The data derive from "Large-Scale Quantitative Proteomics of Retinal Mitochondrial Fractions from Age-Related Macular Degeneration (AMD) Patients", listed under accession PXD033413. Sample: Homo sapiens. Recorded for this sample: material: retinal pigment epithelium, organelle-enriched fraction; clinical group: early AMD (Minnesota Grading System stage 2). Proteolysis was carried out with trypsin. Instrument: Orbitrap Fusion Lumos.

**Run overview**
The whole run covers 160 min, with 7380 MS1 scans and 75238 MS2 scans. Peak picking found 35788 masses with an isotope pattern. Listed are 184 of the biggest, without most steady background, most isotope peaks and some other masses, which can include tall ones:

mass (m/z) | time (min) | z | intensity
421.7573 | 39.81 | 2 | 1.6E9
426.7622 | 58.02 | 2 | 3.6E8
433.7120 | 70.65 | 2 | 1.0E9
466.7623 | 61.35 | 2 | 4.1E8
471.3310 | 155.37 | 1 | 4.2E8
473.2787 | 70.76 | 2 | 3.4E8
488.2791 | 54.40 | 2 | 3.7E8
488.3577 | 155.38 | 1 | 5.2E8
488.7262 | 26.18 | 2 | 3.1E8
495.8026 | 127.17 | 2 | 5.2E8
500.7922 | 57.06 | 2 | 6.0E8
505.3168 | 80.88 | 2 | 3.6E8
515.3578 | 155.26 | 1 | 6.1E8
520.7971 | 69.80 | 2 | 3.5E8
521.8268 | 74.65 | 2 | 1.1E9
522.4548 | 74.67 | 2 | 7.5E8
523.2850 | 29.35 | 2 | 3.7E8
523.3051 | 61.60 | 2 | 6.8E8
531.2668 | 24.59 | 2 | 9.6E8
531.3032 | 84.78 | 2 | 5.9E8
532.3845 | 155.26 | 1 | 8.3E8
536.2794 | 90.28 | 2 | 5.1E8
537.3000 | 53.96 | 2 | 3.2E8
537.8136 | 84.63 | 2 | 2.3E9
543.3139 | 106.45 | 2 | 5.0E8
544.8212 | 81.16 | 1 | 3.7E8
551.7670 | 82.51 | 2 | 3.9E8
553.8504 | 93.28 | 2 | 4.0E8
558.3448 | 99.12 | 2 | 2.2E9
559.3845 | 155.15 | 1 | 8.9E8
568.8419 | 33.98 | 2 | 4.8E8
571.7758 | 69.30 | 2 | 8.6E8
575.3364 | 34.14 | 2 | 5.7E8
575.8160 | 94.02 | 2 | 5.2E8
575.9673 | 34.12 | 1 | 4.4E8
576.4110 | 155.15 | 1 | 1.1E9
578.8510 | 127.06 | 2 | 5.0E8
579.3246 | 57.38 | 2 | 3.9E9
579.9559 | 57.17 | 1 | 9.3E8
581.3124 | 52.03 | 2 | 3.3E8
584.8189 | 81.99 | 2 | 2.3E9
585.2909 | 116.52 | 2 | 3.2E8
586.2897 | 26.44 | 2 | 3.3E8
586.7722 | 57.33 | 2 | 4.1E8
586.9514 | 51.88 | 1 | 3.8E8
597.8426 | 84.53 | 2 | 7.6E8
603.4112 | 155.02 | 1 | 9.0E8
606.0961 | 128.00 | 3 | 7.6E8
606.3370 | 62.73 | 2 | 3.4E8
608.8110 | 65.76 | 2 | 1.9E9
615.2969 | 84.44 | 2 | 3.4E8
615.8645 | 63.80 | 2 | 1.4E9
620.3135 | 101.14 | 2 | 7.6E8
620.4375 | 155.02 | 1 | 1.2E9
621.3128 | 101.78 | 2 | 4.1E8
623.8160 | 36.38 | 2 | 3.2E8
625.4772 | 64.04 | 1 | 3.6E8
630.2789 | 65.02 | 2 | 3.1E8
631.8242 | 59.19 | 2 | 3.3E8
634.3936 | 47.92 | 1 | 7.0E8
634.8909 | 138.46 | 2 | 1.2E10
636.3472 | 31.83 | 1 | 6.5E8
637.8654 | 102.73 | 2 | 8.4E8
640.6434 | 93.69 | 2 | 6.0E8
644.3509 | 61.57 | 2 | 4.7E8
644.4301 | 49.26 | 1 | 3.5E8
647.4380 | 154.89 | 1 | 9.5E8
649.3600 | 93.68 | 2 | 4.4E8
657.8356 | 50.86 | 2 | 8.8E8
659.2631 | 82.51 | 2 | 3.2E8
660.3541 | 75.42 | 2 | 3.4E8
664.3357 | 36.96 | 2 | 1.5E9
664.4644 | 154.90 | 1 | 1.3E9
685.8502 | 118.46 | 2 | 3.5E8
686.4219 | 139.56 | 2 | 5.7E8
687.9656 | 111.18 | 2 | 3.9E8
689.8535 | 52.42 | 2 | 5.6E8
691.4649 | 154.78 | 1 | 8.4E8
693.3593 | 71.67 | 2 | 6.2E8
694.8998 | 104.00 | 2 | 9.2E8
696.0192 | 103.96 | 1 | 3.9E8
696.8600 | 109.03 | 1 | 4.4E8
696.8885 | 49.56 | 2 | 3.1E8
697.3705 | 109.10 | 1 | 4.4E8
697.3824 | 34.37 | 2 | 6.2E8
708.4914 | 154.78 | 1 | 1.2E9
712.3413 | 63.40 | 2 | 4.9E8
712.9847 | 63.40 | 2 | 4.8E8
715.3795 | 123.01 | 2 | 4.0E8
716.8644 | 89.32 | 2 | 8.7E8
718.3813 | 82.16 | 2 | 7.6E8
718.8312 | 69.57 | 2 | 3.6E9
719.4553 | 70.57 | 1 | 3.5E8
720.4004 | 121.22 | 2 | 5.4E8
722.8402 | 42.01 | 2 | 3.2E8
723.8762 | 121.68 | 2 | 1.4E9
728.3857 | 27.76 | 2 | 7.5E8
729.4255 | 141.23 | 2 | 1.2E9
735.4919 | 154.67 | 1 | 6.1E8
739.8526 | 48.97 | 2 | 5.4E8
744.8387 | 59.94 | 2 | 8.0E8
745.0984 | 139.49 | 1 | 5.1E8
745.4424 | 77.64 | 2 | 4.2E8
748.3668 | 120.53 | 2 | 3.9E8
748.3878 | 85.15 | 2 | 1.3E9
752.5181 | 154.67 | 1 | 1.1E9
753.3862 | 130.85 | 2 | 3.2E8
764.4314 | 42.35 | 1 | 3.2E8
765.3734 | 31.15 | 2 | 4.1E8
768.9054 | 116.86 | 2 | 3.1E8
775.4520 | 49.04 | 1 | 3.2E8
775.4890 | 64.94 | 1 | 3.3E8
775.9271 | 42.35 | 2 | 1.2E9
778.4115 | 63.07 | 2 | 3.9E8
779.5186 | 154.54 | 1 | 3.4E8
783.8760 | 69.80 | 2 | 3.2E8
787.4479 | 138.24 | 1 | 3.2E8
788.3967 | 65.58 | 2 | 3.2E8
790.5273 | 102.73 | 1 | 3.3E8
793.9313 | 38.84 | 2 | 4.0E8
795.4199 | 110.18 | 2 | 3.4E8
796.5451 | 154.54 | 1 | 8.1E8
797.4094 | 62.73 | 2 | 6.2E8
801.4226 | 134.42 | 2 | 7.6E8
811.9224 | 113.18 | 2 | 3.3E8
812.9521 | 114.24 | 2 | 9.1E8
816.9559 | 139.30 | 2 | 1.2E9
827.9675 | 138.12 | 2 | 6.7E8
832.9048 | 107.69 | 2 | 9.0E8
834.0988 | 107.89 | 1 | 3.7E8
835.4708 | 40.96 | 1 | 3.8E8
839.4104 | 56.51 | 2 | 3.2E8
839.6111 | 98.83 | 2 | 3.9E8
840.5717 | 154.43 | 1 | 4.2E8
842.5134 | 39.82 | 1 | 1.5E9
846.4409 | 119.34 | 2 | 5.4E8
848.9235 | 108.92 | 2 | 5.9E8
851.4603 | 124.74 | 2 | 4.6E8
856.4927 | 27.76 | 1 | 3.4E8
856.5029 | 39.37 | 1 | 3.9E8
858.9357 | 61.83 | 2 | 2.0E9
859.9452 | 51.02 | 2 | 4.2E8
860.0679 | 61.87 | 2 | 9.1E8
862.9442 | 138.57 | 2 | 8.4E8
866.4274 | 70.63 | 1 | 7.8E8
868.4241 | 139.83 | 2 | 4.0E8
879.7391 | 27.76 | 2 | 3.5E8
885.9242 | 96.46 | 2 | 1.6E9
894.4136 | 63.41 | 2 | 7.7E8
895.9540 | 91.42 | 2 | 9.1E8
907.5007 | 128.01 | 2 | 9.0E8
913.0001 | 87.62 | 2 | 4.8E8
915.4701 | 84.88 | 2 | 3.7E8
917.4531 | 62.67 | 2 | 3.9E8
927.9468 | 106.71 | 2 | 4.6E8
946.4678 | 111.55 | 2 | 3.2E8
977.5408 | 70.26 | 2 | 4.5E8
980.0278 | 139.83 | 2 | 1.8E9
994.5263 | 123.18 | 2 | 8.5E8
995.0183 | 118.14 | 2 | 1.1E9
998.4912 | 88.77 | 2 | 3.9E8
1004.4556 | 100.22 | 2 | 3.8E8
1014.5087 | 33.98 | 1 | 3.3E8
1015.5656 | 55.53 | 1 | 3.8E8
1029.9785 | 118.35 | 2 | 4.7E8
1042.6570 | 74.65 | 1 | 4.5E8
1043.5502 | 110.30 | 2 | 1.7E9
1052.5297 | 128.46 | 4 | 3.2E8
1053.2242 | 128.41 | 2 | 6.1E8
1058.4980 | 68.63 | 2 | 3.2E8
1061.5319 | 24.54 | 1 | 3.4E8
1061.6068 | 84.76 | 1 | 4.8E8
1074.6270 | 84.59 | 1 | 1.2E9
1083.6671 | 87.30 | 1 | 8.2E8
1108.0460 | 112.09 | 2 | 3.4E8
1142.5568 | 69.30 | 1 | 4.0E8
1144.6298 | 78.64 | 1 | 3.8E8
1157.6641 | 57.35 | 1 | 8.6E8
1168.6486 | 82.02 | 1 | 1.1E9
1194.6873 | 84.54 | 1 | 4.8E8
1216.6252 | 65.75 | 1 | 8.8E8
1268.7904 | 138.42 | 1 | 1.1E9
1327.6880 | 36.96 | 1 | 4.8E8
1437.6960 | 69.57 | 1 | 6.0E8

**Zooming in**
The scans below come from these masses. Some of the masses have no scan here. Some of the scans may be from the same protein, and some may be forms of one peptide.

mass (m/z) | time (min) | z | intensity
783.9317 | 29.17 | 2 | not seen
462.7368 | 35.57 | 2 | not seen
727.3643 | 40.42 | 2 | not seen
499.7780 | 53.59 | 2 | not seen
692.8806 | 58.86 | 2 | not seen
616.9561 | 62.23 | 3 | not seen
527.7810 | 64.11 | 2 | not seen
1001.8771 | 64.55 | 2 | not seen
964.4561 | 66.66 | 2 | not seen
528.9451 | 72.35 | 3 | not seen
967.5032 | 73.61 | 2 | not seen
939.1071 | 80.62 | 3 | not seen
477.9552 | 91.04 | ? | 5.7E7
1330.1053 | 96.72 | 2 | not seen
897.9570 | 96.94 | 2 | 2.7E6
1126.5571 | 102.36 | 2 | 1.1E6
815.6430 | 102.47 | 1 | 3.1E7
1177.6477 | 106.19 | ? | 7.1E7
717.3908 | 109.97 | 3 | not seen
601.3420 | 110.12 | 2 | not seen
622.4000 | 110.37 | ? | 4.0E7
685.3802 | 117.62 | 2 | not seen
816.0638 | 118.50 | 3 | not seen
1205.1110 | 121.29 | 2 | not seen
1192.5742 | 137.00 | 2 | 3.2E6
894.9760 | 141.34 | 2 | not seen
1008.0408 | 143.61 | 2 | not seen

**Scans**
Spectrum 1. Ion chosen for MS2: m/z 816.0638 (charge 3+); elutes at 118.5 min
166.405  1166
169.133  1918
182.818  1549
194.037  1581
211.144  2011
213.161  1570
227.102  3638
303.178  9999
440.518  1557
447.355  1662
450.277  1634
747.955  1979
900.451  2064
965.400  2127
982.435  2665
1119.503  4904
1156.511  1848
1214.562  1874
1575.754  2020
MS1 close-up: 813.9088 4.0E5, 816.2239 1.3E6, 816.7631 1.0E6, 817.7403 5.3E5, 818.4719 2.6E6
Candidate sequences:
- IPEYQQLLNDIHQC(+57.02)YLDQR 60%
Interpreted peaks: 303.18 (y2); 982.44 (y7); 1119.50 (y8); 211.14 (b2); 965.40 (y7-NH3); 1214.56 (y9-H2O); 1575.75 (b13-NH3); 227.10 (internal PE)

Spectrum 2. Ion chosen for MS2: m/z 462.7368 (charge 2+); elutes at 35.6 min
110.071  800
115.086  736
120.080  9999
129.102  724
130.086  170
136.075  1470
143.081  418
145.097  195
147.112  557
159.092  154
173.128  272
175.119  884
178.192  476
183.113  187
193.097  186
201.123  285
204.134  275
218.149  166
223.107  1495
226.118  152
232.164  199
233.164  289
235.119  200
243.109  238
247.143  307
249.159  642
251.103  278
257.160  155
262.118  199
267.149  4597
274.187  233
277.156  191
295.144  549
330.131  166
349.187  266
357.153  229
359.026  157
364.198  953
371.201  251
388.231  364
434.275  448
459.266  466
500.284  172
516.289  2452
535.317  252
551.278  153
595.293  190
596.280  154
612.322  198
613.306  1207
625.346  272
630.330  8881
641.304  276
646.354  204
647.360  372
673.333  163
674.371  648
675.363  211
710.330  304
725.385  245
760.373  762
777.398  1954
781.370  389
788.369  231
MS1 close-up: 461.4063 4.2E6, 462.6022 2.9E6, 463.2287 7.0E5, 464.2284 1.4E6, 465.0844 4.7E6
Candidate sequences:
- FFNGANVR 99%
Interpreted peaks: 175.12 (y1); 274.19 (y2); 388.23 (y3); 459.27 (y4); 516.29 (y5); 630.33 (y6); 777.40 (y7); 295.14 (b2); 257.16 (y2-NH3); 371.20 (y3-NH3); 613.31 (y6-NH3); 760.37 (y7-NH3); 267.15 (a2); 243.11 (internal NGA); 262.12 (internal FN); 357.15 (internal NGAN); 120.08 (imm. F)

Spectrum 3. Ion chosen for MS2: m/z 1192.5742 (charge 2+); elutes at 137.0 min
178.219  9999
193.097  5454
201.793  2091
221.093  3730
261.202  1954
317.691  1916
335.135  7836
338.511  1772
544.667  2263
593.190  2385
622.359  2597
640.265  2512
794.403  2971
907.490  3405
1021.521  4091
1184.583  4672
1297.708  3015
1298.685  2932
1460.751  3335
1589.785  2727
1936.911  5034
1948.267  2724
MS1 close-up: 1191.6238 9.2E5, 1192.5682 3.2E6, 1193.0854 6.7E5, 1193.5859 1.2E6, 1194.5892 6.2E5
Candidate sequences:
- GYNLPSYEYLYNLGDQYALK 99%
Interpreted peaks: 622.36 (y5); 794.40 (y7); 907.49 (y8); 1021.52 (y9); 1184.58 (y10); 1460.75 (y12); 1589.79 (y13); 1936.91 (y16); 221.09 (b2); 335.14 (b3); 193.10 (a2); 640.27 (internal PSYEY)

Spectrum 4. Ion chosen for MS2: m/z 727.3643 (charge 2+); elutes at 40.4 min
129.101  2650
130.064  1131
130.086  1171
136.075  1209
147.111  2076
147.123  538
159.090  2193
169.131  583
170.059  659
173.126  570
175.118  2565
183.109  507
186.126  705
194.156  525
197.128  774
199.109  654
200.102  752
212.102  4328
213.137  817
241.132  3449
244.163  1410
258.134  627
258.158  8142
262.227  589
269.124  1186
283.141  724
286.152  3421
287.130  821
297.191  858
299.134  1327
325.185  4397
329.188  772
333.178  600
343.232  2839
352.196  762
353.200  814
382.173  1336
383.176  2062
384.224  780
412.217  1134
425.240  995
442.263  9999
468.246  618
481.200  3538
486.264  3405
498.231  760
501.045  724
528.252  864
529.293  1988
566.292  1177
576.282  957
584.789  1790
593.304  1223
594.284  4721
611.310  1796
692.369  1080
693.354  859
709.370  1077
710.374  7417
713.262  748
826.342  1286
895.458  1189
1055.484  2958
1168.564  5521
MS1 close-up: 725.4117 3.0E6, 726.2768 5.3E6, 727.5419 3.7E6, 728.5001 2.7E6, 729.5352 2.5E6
Candidate sequences:
- WVLC(+57.02)ANHTEPVK 99%
Interpreted peaks: 147.11 (y1); 343.23 (y3); 710.37 (y6); 895.46 (y8); 1055.48 (y9); 528.25 (y9²⁺); 1168.56 (y10); 584.79 (y10²⁺); 286.15 (b2); 129.10 (y1-H2O); 130.09 (y1-NH3); 692.37 (y6-H2O); 693.35 (y6-NH3); 576.28 (y10-NH3²⁺); 258.16 (a2); 159.09 (imm. W)

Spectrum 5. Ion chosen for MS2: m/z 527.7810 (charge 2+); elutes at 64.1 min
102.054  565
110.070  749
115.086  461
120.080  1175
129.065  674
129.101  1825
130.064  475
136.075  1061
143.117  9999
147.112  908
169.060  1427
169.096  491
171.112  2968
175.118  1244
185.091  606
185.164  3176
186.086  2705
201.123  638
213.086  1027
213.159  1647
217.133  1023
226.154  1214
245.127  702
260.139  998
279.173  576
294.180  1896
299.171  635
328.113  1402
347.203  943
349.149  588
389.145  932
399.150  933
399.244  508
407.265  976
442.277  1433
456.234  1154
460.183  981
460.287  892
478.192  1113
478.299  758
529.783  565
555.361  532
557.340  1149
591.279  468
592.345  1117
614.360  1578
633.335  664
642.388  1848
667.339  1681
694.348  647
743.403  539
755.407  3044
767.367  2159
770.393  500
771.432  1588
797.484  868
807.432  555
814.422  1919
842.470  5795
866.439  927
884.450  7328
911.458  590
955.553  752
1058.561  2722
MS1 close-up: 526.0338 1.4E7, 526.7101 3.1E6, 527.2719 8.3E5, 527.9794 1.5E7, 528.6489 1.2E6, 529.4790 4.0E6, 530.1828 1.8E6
Candidate sequences:
- AVEYNALFK 99%
Interpreted peaks: 147.11 (y1); 294.18 (y2); 407.27 (y3); 478.30 (y4); 592.35 (y5); 755.41 (y6); 884.45 (y7); 171.11 (b2); 129.10 (y1-H2O); 866.44 (y7-H2O); 143.12 (a2); 299.17 (internal NAL); 349.15 (internal YNA); 478.19 (internal EYNA); 102.05 (imm. E); 120.08 (imm. F); 136.08 (imm. Y)
Further peaks fit a co-eluting peptide: VLAESLGPLR, 2+, precursor 527.81. Ions: 175.12 (y1); 213.16 (b2); 442.28 (y4); 555.36 (y5); 642.39 (y6); 771.43 (y7); 842.47 (y8); 955.55 (y9)

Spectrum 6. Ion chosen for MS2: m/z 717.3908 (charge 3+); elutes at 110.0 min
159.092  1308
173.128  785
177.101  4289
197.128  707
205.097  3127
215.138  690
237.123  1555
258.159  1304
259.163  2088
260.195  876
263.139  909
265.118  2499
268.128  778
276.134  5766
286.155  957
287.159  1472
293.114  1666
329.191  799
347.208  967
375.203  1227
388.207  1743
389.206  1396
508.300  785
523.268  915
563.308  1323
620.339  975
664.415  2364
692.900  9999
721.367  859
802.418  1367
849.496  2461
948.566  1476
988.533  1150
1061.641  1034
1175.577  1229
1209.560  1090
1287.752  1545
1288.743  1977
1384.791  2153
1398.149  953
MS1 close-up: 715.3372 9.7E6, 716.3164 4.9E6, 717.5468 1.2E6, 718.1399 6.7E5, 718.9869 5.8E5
Candidate sequences:
- GFAVYEVPPELVGQPAVHLK 99%
Interpreted peaks: 260.20 (y2); 664.42 (y6); 849.50 (y8); 948.57 (y9); 1061.64 (y10); 1287.75 (y12); 1384.79 (y13); 692.90 (y13²⁺); 205.10 (b2); 276.13 (b3); 375.20 (b4); 177.10 (a2); 347.21 (a4); 197.13 (internal VP); 263.14 (internal VY); 265.12 (internal YE-CO); 293.11 (internal YE)

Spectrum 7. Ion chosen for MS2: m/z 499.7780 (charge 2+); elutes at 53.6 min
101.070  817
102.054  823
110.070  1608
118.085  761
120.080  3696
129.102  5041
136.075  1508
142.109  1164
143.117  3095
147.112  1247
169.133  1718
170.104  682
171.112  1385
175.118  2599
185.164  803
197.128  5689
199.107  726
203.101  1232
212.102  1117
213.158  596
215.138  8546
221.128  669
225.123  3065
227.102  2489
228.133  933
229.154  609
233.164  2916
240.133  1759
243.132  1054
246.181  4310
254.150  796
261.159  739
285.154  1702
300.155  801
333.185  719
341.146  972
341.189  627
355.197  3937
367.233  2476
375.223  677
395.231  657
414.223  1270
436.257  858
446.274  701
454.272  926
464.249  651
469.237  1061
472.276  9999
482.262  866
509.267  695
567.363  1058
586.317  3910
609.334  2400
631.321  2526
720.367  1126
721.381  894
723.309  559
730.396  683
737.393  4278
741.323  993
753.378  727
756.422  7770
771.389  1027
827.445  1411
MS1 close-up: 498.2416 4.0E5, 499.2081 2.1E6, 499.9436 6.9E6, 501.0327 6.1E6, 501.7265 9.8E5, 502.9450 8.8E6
Candidate sequences:
- ELGLNPEKV 99%
Interpreted peaks: 118.09 (y1); 246.18 (y2); 375.22 (y3); 472.28 (y4); 586.32 (y5); 756.42 (y7); 243.13 (b2); 300.16 (b3); 753.38 (b7); 229.15 (y2-NH3); 225.12 (b2-H2O); 395.23 (b4-H2O); 509.27 (b5-H2O); 102.05 (a1); 215.14 (a2); 285.15 (internal GLN); 341.15 (internal NPE); 355.20 (internal PEK); 469.24 (internal NPEK)

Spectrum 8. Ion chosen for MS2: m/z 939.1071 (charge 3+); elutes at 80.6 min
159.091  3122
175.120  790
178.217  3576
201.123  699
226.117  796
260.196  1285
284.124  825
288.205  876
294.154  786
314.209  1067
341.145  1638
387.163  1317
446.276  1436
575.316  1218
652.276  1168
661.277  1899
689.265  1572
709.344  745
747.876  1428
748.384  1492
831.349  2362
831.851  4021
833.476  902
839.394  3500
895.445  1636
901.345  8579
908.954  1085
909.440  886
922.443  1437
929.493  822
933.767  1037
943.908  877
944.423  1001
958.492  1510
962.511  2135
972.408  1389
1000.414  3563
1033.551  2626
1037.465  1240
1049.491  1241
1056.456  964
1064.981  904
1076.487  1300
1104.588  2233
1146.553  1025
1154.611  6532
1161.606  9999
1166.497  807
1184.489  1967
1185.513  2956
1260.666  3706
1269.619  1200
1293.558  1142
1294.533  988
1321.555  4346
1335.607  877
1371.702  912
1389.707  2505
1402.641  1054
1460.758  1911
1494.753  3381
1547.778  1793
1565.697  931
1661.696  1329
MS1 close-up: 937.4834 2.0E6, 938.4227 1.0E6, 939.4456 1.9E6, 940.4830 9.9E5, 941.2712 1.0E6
Candidate sequences:
- RDDGNMPDVPSHPQDPQGPSLEWLK 99%
Interpreted peaks: 260.20 (y2); 446.28 (y3); 575.32 (y4); 929.49 (y8); 1154.61 (y10); 1494.75 (y13); 747.88 (y13²⁺); 387.16 (b3); 689.27 (b6); 901.35 (b8); 1000.41 (b9); 1184.49 (b11); 1321.56 (b12); 661.28 (b12²⁺); 1661.70 (b15); 831.35 (b15²⁺); 943.91 (b17²⁺); 972.41 (b18²⁺); 1185.51 (b22²⁺); 1166.50 (b11-H2O); 652.28 (b12-H2O²⁺); 1293.56 (a12); 201.12 (internal SL); 226.12 (internal PQ); 341.15 (internal PQD); 159.09 (imm. W); 748.38 (y13²⁺ 13C); 831.85 (b15²⁺ 13C)

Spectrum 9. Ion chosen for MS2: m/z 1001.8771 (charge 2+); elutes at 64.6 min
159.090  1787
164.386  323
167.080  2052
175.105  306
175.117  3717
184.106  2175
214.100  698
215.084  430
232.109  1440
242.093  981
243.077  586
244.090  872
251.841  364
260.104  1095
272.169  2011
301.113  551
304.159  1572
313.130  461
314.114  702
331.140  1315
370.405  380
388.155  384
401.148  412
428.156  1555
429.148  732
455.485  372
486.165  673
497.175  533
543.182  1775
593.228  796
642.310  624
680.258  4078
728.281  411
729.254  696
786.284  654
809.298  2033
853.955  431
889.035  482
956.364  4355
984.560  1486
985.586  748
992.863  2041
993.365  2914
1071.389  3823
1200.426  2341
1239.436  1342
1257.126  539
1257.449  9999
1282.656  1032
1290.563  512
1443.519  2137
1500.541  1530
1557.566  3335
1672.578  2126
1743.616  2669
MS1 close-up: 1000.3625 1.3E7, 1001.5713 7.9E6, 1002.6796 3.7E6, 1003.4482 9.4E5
Candidate sequences:
- QMADGGWGEDFESC(+57.02)EER 99%
Interpreted peaks: 175.12 (y1); 304.16 (y2); 593.23 (y4); 680.26 (y5); 809.30 (y6); 956.36 (y7); 1071.39 (y8); 1200.43 (y9); 1257.45 (y10); 1443.52 (y11); 1500.54 (y12); 1557.57 (y13); 1672.58 (y14); 1743.62 (y15); 260.10 (b2); 331.14 (b3); 1239.44 (y10-H2O); 242.09 (b2-H2O); 243.08 (b2-NH3); 313.13 (b3-H2O); 314.11 (b3-NH3); 428.16 (b4-H2O); 486.17 (b5-NH3); 543.18 (b6-NH3); 728.28 (b7-H2O); 729.25 (b7-NH3); 786.28 (b8-NH3); 232.11 (a2); 992.86 (prec-H2O²⁺); 993.37 (prec-NH3²⁺); 244.09 (internal ADG); 159.09 (imm. W)

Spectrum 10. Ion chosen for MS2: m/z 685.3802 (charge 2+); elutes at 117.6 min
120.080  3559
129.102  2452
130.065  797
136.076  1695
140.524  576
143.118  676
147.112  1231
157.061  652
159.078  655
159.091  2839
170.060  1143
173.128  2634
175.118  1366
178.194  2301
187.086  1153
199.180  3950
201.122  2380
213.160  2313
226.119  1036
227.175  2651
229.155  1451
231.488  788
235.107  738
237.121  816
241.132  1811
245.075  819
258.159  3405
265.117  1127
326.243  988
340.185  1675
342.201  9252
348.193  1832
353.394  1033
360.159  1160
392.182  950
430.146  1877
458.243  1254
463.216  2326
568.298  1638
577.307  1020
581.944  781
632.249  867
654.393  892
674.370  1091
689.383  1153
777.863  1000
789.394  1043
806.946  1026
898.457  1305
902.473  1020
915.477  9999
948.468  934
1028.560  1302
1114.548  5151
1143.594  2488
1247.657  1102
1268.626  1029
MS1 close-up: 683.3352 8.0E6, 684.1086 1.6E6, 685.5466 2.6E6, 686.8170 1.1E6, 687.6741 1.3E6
Candidate sequences:
- ILDLPELIDNSK 99%
Interpreted peaks: 147.11 (y1); 463.22 (y4); 689.38 (y6); 915.48 (y8); 458.24 (y8²⁺); 1028.56 (y9); 1143.59 (y10); 227.18 (b2); 342.20 (b3); 129.10 (y1-H2O); 898.46 (y8-NH3); 199.18 (a2); 340.19 (internal LPE); 568.30 (internal PELID)

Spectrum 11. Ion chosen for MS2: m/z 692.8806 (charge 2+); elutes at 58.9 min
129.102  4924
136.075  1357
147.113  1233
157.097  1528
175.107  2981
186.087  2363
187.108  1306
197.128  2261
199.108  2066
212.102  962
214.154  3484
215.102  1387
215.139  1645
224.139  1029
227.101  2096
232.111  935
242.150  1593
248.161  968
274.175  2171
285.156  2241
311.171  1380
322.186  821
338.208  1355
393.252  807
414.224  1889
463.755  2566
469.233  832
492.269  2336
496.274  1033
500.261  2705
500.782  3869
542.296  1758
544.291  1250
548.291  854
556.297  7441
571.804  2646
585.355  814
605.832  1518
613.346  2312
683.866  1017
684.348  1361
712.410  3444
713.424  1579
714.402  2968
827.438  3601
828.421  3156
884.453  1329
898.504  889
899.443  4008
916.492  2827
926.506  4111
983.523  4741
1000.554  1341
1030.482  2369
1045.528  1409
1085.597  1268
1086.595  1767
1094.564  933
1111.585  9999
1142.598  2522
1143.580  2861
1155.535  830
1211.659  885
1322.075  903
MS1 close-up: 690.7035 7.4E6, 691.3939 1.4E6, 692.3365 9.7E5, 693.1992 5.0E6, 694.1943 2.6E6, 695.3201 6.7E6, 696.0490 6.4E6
Candidate sequences:
- KYAHLVDVGQVGV 99%
Interpreted peaks: 175.11 (y2); 274.18 (y3); 500.26 (b4); 613.35 (b5); 712.41 (b6); 827.44 (b7); 414.22 (b7²⁺); 926.51 (b8); 463.76 (b8²⁺); 983.52 (b9); 492.27 (b9²⁺); 1111.59 (b10); 556.30 (b10²⁺); 605.83 (b11²⁺); 157.10 (y2-H2O); 1094.56 (b10-NH3); 683.87 (prec-H2O²⁺); 285.16 (internal VGQ); 322.19 (internal AHL); 136.08 (imm. Y)

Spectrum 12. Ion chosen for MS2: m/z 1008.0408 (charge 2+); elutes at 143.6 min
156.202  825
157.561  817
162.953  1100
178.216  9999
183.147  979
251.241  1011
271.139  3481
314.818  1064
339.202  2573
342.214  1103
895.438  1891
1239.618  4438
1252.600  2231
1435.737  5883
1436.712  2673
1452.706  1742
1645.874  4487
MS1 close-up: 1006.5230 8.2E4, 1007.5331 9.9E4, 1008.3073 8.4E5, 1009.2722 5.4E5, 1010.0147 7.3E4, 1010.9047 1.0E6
Candidate sequences:
- GVNVPIPVPLPMFSFTGSR 60%
Interpreted peaks: 1239.62 (y11); 1435.74 (y13); 1645.87 (y15); 271.14 (b3)

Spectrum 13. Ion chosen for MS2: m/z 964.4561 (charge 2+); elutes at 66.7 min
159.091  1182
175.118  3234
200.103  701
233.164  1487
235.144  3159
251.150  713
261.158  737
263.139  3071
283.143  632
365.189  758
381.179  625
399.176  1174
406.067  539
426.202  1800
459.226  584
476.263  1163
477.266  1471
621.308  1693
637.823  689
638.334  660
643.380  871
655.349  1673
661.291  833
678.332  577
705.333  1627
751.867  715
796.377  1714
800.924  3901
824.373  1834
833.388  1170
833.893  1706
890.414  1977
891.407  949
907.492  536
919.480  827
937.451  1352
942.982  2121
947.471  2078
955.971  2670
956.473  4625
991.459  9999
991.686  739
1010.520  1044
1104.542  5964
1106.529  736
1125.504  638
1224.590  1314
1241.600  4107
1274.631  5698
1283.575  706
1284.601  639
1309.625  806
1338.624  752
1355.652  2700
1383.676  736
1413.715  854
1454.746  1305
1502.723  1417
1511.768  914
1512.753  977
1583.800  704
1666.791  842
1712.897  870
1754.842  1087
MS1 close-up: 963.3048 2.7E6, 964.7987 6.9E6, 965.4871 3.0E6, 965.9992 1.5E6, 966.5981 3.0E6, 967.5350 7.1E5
Candidate sequences:
- VYYFNHITNASQWER 99%
Interpreted peaks: 175.12 (y1); 705.33 (y5); 890.41 (y7); 991.46 (y8); 1104.54 (y9); 1241.60 (y10); 621.31 (y10²⁺); 1355.65 (y11); 678.33 (y11²⁺); 1502.72 (y12); 751.87 (y12²⁺); 833.39 (y13²⁺); 263.14 (b2); 426.20 (b3); 824.37 (b6); 937.45 (b7); 1224.59 (y10-NH3); 1338.62 (y11-NH3); 235.14 (a2); 796.38 (a6); 251.15 (internal HI); 399.18 (internal FNH); 159.09 (imm. W); 833.89 (y13²⁺ 13C)

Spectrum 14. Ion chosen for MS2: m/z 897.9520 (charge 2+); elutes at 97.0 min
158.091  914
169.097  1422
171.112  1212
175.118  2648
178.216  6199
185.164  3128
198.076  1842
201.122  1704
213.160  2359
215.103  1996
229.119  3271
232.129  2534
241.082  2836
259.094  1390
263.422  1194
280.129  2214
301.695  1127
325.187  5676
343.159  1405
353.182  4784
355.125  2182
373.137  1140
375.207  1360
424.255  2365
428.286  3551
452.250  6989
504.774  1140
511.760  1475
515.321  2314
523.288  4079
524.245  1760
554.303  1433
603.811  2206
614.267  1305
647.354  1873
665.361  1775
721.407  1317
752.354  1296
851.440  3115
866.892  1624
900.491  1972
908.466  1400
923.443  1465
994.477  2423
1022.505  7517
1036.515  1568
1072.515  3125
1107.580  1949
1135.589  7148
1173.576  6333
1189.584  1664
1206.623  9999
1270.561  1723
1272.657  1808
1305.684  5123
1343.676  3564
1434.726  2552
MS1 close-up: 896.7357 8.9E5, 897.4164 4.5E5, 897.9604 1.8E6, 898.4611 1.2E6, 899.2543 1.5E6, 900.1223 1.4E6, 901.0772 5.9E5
Candidate sequences:
- VIEVSHWGNIAVEENV 99%
Interpreted peaks: 232.13 (y2); 213.16 (b2); 665.36 (b6); 851.44 (b7); 908.47 (b8); 1022.51 (b9); 511.76 (b9²⁺); 1135.59 (b10); 1206.62 (b11); 603.81 (b11²⁺); 1305.68 (b12); 1434.73 (b13); 215.10 (y2-NH3); 343.16 (y3-H2O); 647.35 (b6-H2O); 1189.58 (b11-NH3); 185.16 (a2); 355.13 (internal EEN-H2O); 373.14 (internal EEN)

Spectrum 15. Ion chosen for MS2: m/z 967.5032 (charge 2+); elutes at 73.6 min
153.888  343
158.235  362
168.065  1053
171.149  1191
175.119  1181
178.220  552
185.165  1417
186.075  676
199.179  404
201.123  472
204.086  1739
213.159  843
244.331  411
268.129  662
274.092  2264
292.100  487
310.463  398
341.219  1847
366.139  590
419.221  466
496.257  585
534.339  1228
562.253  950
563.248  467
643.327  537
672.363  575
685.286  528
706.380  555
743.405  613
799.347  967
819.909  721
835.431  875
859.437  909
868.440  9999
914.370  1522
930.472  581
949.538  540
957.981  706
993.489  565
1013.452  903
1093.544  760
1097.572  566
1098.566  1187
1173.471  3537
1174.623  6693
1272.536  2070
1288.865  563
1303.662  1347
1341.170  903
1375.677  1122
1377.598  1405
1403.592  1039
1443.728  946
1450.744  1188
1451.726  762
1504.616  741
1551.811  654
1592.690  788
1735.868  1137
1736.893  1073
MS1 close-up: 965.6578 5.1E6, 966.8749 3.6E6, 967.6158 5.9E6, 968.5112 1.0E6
Candidate sequences:
- VVPSTFEPNKEGDFVLR 99%
Interpreted peaks: 175.12 (y1); 534.34 (y4); 706.38 (y6); 835.43 (y7); 1174.62 (y10); 1303.66 (y11); 1450.74 (y12); 819.91 (y14²⁺); 1735.87 (y15); 868.44 (y15²⁺); 643.33 (b12²⁺); 859.44 (y15-H2O²⁺); 171.15 (a2); 185.17 (internal VL-CO); 213.16 (internal VL); 562.25 (internal PSTFE)

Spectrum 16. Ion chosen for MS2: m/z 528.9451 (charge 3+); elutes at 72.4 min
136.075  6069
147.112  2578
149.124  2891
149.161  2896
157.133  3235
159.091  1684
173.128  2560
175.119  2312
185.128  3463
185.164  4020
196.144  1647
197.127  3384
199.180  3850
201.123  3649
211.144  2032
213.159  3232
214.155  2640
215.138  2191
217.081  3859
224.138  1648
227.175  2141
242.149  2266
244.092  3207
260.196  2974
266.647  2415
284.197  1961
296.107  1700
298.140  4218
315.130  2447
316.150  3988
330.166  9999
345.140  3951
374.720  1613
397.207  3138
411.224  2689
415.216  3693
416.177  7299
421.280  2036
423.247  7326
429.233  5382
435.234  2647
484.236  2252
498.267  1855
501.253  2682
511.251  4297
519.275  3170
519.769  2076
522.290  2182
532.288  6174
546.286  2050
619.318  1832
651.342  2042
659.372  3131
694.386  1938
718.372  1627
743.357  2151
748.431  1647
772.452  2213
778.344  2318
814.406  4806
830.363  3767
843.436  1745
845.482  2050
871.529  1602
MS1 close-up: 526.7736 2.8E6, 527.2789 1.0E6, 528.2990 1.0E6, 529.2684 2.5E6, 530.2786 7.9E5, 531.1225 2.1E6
Candidate sequences:
- IPPIIEESSSPPYR 90%
Interpreted peaks: 175.12 (y1); 435.23 (y3); 532.29 (y4); 266.65 (y4²⁺); 619.32 (y5); 211.14 (b2); 421.28 (b4); 136.08 (imm. Y)

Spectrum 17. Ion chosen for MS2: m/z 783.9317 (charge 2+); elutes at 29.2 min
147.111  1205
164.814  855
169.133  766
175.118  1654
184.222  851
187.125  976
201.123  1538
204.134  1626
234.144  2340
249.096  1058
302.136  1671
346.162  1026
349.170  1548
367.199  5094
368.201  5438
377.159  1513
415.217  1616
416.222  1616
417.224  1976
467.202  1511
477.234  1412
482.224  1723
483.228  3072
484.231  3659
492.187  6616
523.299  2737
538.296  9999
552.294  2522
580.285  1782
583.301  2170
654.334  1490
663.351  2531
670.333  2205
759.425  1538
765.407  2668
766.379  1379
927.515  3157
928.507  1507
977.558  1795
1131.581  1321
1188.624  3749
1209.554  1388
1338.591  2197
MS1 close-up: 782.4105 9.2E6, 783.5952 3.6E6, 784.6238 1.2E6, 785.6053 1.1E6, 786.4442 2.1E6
Candidate sequences:
- KLHGTAQQLLQDSK 99%
Interpreted peaks: 147.11 (y1); 234.14 (y2); 349.17 (y3); 477.23 (y4); 1131.58 (y10); 1188.62 (y11); 663.35 (y12²⁺); 977.56 (b9); 654.33 (y12-H2O²⁺)

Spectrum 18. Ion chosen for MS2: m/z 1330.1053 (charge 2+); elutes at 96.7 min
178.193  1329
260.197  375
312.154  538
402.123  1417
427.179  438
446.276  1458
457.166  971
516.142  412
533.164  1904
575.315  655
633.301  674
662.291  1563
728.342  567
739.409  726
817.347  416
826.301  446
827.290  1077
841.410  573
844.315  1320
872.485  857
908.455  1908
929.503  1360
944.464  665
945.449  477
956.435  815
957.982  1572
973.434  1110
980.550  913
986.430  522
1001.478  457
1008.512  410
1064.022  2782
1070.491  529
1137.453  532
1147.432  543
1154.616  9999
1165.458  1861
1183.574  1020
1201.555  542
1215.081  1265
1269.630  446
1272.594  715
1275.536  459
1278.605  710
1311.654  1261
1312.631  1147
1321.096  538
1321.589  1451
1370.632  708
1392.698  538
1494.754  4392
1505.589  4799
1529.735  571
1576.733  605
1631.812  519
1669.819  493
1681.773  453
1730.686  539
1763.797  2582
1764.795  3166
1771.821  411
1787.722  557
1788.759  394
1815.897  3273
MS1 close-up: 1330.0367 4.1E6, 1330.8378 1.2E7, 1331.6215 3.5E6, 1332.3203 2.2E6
Compared with scan 8, this peptide measures about 156.10 Da lighter. Shared peaks include that scan's y2, y3, y4, y8, y10 and y13. Moved by the same mass: that scan's b6 to 533.16 (b5 here), b9 to 844.32 (b8 here), b12 to 1165.46 (b11 here), b15 to 1505.59 (b14 here).
Candidate sequences:
- DDGNMPDVPSHPQDPQGPSLEWLK 99%
Interpreted peaks: 260.20 (y2); 446.28 (y3); 575.32 (y4); 872.49 (y7); 929.50 (y8); 1154.62 (y10); 1269.63 (y11); 1494.75 (y13); 1631.81 (y14); 1815.90 (y16); 908.46 (y16²⁺); 957.98 (y17²⁺); 1064.02 (y19²⁺); 1215.08 (y22²⁺); 1272.59 (y23²⁺); 402.12 (b4); 533.16 (b5); 844.32 (b8); 1165.46 (b11); 1505.59 (b14); 1730.69 (b16); 1787.72 (b17); 516.14 (b5-NH3); 826.30 (b8-H2O); 827.29 (b8-NH3); 1147.43 (b11-H2O); 1137.45 (a11); 1321.10 (prec-H2O²⁺); 1321.59 (prec-NH3²⁺); 312.15 (internal PDV); 633.30 (internal PDVPSH); 662.29 (internal PSHPQD)

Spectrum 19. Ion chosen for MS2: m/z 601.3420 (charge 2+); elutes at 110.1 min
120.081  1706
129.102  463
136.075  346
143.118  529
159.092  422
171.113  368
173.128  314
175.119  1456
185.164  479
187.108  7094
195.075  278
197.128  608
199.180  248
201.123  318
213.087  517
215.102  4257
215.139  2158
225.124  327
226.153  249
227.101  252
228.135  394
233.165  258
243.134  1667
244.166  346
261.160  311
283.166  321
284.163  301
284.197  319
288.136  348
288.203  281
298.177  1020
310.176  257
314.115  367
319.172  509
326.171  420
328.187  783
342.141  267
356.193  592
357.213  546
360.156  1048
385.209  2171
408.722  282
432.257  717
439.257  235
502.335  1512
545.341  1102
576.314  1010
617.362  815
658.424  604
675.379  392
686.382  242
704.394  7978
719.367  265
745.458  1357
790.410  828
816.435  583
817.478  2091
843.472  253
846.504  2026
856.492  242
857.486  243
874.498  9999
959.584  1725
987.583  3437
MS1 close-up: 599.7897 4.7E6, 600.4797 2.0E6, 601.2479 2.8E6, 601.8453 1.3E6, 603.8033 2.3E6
Candidate sequences:
- DVLGISDTLIR 99%
Interpreted peaks: 175.12 (y1); 288.20 (y2); 502.34 (y4); 617.36 (y5); 704.39 (y6); 817.48 (y7); 874.50 (y8); 987.58 (y9); 215.10 (b2); 328.19 (b3); 385.21 (b4); 686.38 (y6-H2O); 856.49 (y8-H2O); 310.18 (b3-H2O); 187.11 (a2); 357.21 (a4); 143.12 (internal LG-CO); 171.11 (internal LG); 173.13 (internal IS-CO); 197.13 (internal TL-H2O); 201.12 (internal IS); 215.14 (internal TL); 284.20 (internal LGI)

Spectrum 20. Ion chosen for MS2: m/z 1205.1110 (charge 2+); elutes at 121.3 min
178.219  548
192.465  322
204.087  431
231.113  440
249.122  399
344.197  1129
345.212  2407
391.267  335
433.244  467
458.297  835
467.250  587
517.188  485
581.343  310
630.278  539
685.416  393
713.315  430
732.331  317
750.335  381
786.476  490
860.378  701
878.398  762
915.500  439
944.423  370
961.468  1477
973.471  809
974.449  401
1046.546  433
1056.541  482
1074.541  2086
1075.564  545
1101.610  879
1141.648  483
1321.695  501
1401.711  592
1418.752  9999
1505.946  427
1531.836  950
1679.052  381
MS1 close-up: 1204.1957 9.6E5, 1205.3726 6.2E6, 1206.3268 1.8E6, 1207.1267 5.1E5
Candidate sequences:
- FTIADSDQLPGYSVETNILPTK 99%
Interpreted peaks: 345.21 (y3); 458.30 (y4); 685.42 (y6); 786.48 (y7); 915.50 (y8); 1101.61 (y10); 1321.70 (y12); 1418.75 (y13); 1531.84 (y14); 249.12 (b2); 433.24 (b4); 750.34 (b7); 878.40 (b8); 1401.71 (y13-NH3); 231.11 (b2-H2O); 344.20 (b3-H2O); 732.33 (b7-H2O); 860.38 (b8-H2O); 973.47 (b9-H2O); 974.45 (b9-NH3)

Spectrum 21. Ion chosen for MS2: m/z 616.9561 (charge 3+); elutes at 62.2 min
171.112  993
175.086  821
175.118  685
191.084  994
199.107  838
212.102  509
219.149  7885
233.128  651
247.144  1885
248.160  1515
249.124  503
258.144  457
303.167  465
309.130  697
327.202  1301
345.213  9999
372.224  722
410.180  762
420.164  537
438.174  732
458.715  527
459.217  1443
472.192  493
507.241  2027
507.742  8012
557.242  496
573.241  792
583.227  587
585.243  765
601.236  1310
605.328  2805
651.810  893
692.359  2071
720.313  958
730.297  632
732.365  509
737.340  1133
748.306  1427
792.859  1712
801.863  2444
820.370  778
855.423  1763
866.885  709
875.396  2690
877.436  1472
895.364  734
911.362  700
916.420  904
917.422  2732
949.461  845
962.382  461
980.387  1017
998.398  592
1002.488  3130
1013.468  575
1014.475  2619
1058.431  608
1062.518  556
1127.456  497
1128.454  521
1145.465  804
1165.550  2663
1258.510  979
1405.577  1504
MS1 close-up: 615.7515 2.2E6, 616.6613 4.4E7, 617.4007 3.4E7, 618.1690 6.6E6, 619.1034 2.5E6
Candidate sequences:
- VFEGNHYFYSPYPTK 99%
Interpreted peaks: 248.16 (y2); 345.21 (y3); 605.33 (y5); 303.17 (y5²⁺); 692.36 (y6); 855.42 (y7); 1002.49 (y8); 1165.55 (y9); 651.81 (y10²⁺); 737.34 (y12²⁺); 801.86 (y13²⁺); 875.40 (y14²⁺); 247.14 (b2); 327.20 (y3-H2O); 866.89 (y14-NH3²⁺); 219.15 (a2); 171.11 (internal PT-CO); 199.11 (internal PT); 309.13 (internal GNH); 438.17 (internal EGNH); 472.19 (internal GNHY)

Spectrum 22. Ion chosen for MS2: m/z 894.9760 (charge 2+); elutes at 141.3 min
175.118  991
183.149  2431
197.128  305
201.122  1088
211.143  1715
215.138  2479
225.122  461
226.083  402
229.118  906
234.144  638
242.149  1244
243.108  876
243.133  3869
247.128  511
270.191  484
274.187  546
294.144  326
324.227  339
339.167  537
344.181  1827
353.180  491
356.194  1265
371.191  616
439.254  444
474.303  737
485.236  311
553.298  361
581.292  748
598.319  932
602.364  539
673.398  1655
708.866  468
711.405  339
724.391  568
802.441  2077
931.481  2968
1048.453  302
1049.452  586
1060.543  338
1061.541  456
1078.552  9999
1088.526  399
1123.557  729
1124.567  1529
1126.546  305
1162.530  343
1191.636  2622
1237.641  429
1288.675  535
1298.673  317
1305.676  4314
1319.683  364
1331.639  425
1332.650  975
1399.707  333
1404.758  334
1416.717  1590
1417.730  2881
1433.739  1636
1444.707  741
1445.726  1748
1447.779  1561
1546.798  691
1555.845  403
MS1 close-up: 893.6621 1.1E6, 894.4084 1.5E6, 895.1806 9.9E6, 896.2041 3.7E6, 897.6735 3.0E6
Candidate sequences:
- IEIQNIFEEAQSLVR 99%
Interpreted peaks: 175.12 (y1); 274.19 (y2); 474.30 (y4); 602.36 (y5); 673.40 (y6); 802.44 (y7); 931.48 (y8); 1078.55 (y9); 1191.64 (y10); 1305.68 (y11); 1433.74 (y12); 243.13 (b2); 598.32 (b5); 711.41 (b6); 1060.54 (y9-H2O); 1416.72 (y12-NH3); 225.12 (b2-H2O); 581.29 (b5-NH3); 215.14 (a2); 201.12 (internal SL); 242.15 (internal IQ); 243.11 (internal QN); 353.18 (internal EIQ-H2O); 356.19 (internal IQN); 371.19 (internal EIQ); 485.24 (internal EIQN)

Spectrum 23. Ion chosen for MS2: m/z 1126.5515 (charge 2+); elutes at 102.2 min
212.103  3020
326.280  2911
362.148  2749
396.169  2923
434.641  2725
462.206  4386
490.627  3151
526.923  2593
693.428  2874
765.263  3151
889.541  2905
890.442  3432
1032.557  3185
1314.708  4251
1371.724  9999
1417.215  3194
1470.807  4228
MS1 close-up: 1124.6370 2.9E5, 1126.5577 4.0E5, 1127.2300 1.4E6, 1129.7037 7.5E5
Candidate sequences:
- GYENGNFVGPTIISNVKPNMT 90%
Interpreted peaks: 462.21 (y4); 890.44 (y8); 1314.71 (y12); 1371.72 (y13); 1470.81 (y14); 212.10 (internal PN)

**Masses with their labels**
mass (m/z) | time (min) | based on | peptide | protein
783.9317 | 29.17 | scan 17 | KLHGTAQQLLQDSK | PKN2
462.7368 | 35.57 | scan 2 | FFNGANVR | ATP5F1D
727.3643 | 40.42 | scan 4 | WVLC(+57.02)ANHTEPVK | NAV3 (or a close relative)
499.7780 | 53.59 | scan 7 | ELGLNPEKV | ACAT2
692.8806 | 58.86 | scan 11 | KYAHLVDVGQVGV | ALDH6A1
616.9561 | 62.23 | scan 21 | VFEGNHYFYSPYPTK | RPN1
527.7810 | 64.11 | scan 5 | AVEYNALFK | AP1G1
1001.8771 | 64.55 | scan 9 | QMADGGWGEDFESC(+57.02)EER | LSS
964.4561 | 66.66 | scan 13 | VYYFNHITNASQWER | PIN1
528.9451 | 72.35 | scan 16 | IPPIIEESSSPPYR | CNKSR3
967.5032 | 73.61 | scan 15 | VVPSTFEPNKEGDFVLR | CAPN1
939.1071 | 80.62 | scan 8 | RDDGNMPDVPSHPQDPQGPSLEWLK | NDUFA3
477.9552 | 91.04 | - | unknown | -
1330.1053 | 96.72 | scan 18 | DDGNMPDVPSHPQDPQGPSLEWLK | NDUFA3
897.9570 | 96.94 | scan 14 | VIEVSHWGNIAVEENV | RPN1
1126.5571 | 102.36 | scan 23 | GYENGNFVGPTIISNVKPNMT | ALDH6A1
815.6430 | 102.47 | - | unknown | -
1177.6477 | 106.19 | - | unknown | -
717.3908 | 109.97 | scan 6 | GFAVYEVPPELVGQPAVHLK | CAPN1
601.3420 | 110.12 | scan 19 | DVLGISDTLIR | CTH
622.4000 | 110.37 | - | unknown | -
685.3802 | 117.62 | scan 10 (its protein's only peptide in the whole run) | ILDLPELIDNSK | SUGCT (rests on one peptide)
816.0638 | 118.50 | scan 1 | IPEYQQLLNDIHQC(+57.02)YLDQR (uncertain) | COG3, if the peptide is right
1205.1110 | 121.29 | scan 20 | FTIADSDQLPGYSVETNILPTK | CNKSR3 (or a close relative)
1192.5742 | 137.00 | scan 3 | GYNLPSYEYLYNLGDQYALK | RPN1
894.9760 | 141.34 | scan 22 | IEIQNIFEEAQSLVR | BAG5
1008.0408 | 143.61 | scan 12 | GVNVPIPVPLPMFSFTGSR (uncertain) | ALDH6A1, if the peptide is right

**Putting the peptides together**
- Scans 3, 14 and 21: 3 peptides of Dolichyl-diphosphooligosaccharide--protein glycosyltransferase subunit 1 (RPN1, P04843). These scans cover residues 155-169, 233-248 and 333-352 of its 607 residues.
- Scans 6 and 15: 2 peptides of Calpain-1 catalytic subunit (CAPN1, P07384). These scans cover residues 442-461 and 496-512 of its 714 residues.
- Scans 8 and 18: 2 peptides of NADH dehydrogenase [ubiquinone] 1 alpha subcomplex subunit 3 (NDUFA3, O95167). These scans cover residues 58-82 of its 84 residues.
- Scans 11 and 23: 2 peptides of Methylmalonate-semialdehyde/malonate-semialdehyde dehydrogenase [acylating], mitochondrial (ALDH6A1, Q02252). These scans cover residues 392-412 and 459-471 of its 535 residues. Scan 12 may belong here too.
- Scans 16 and 20: 2 peptides of Connector enhancer of kinase suppressor of ras 3 (CNKSR3, Q6P9H4). These scans cover residues 397-418 and 470-483 of its 555 residues. 1 of the peptides could also come from a close relative.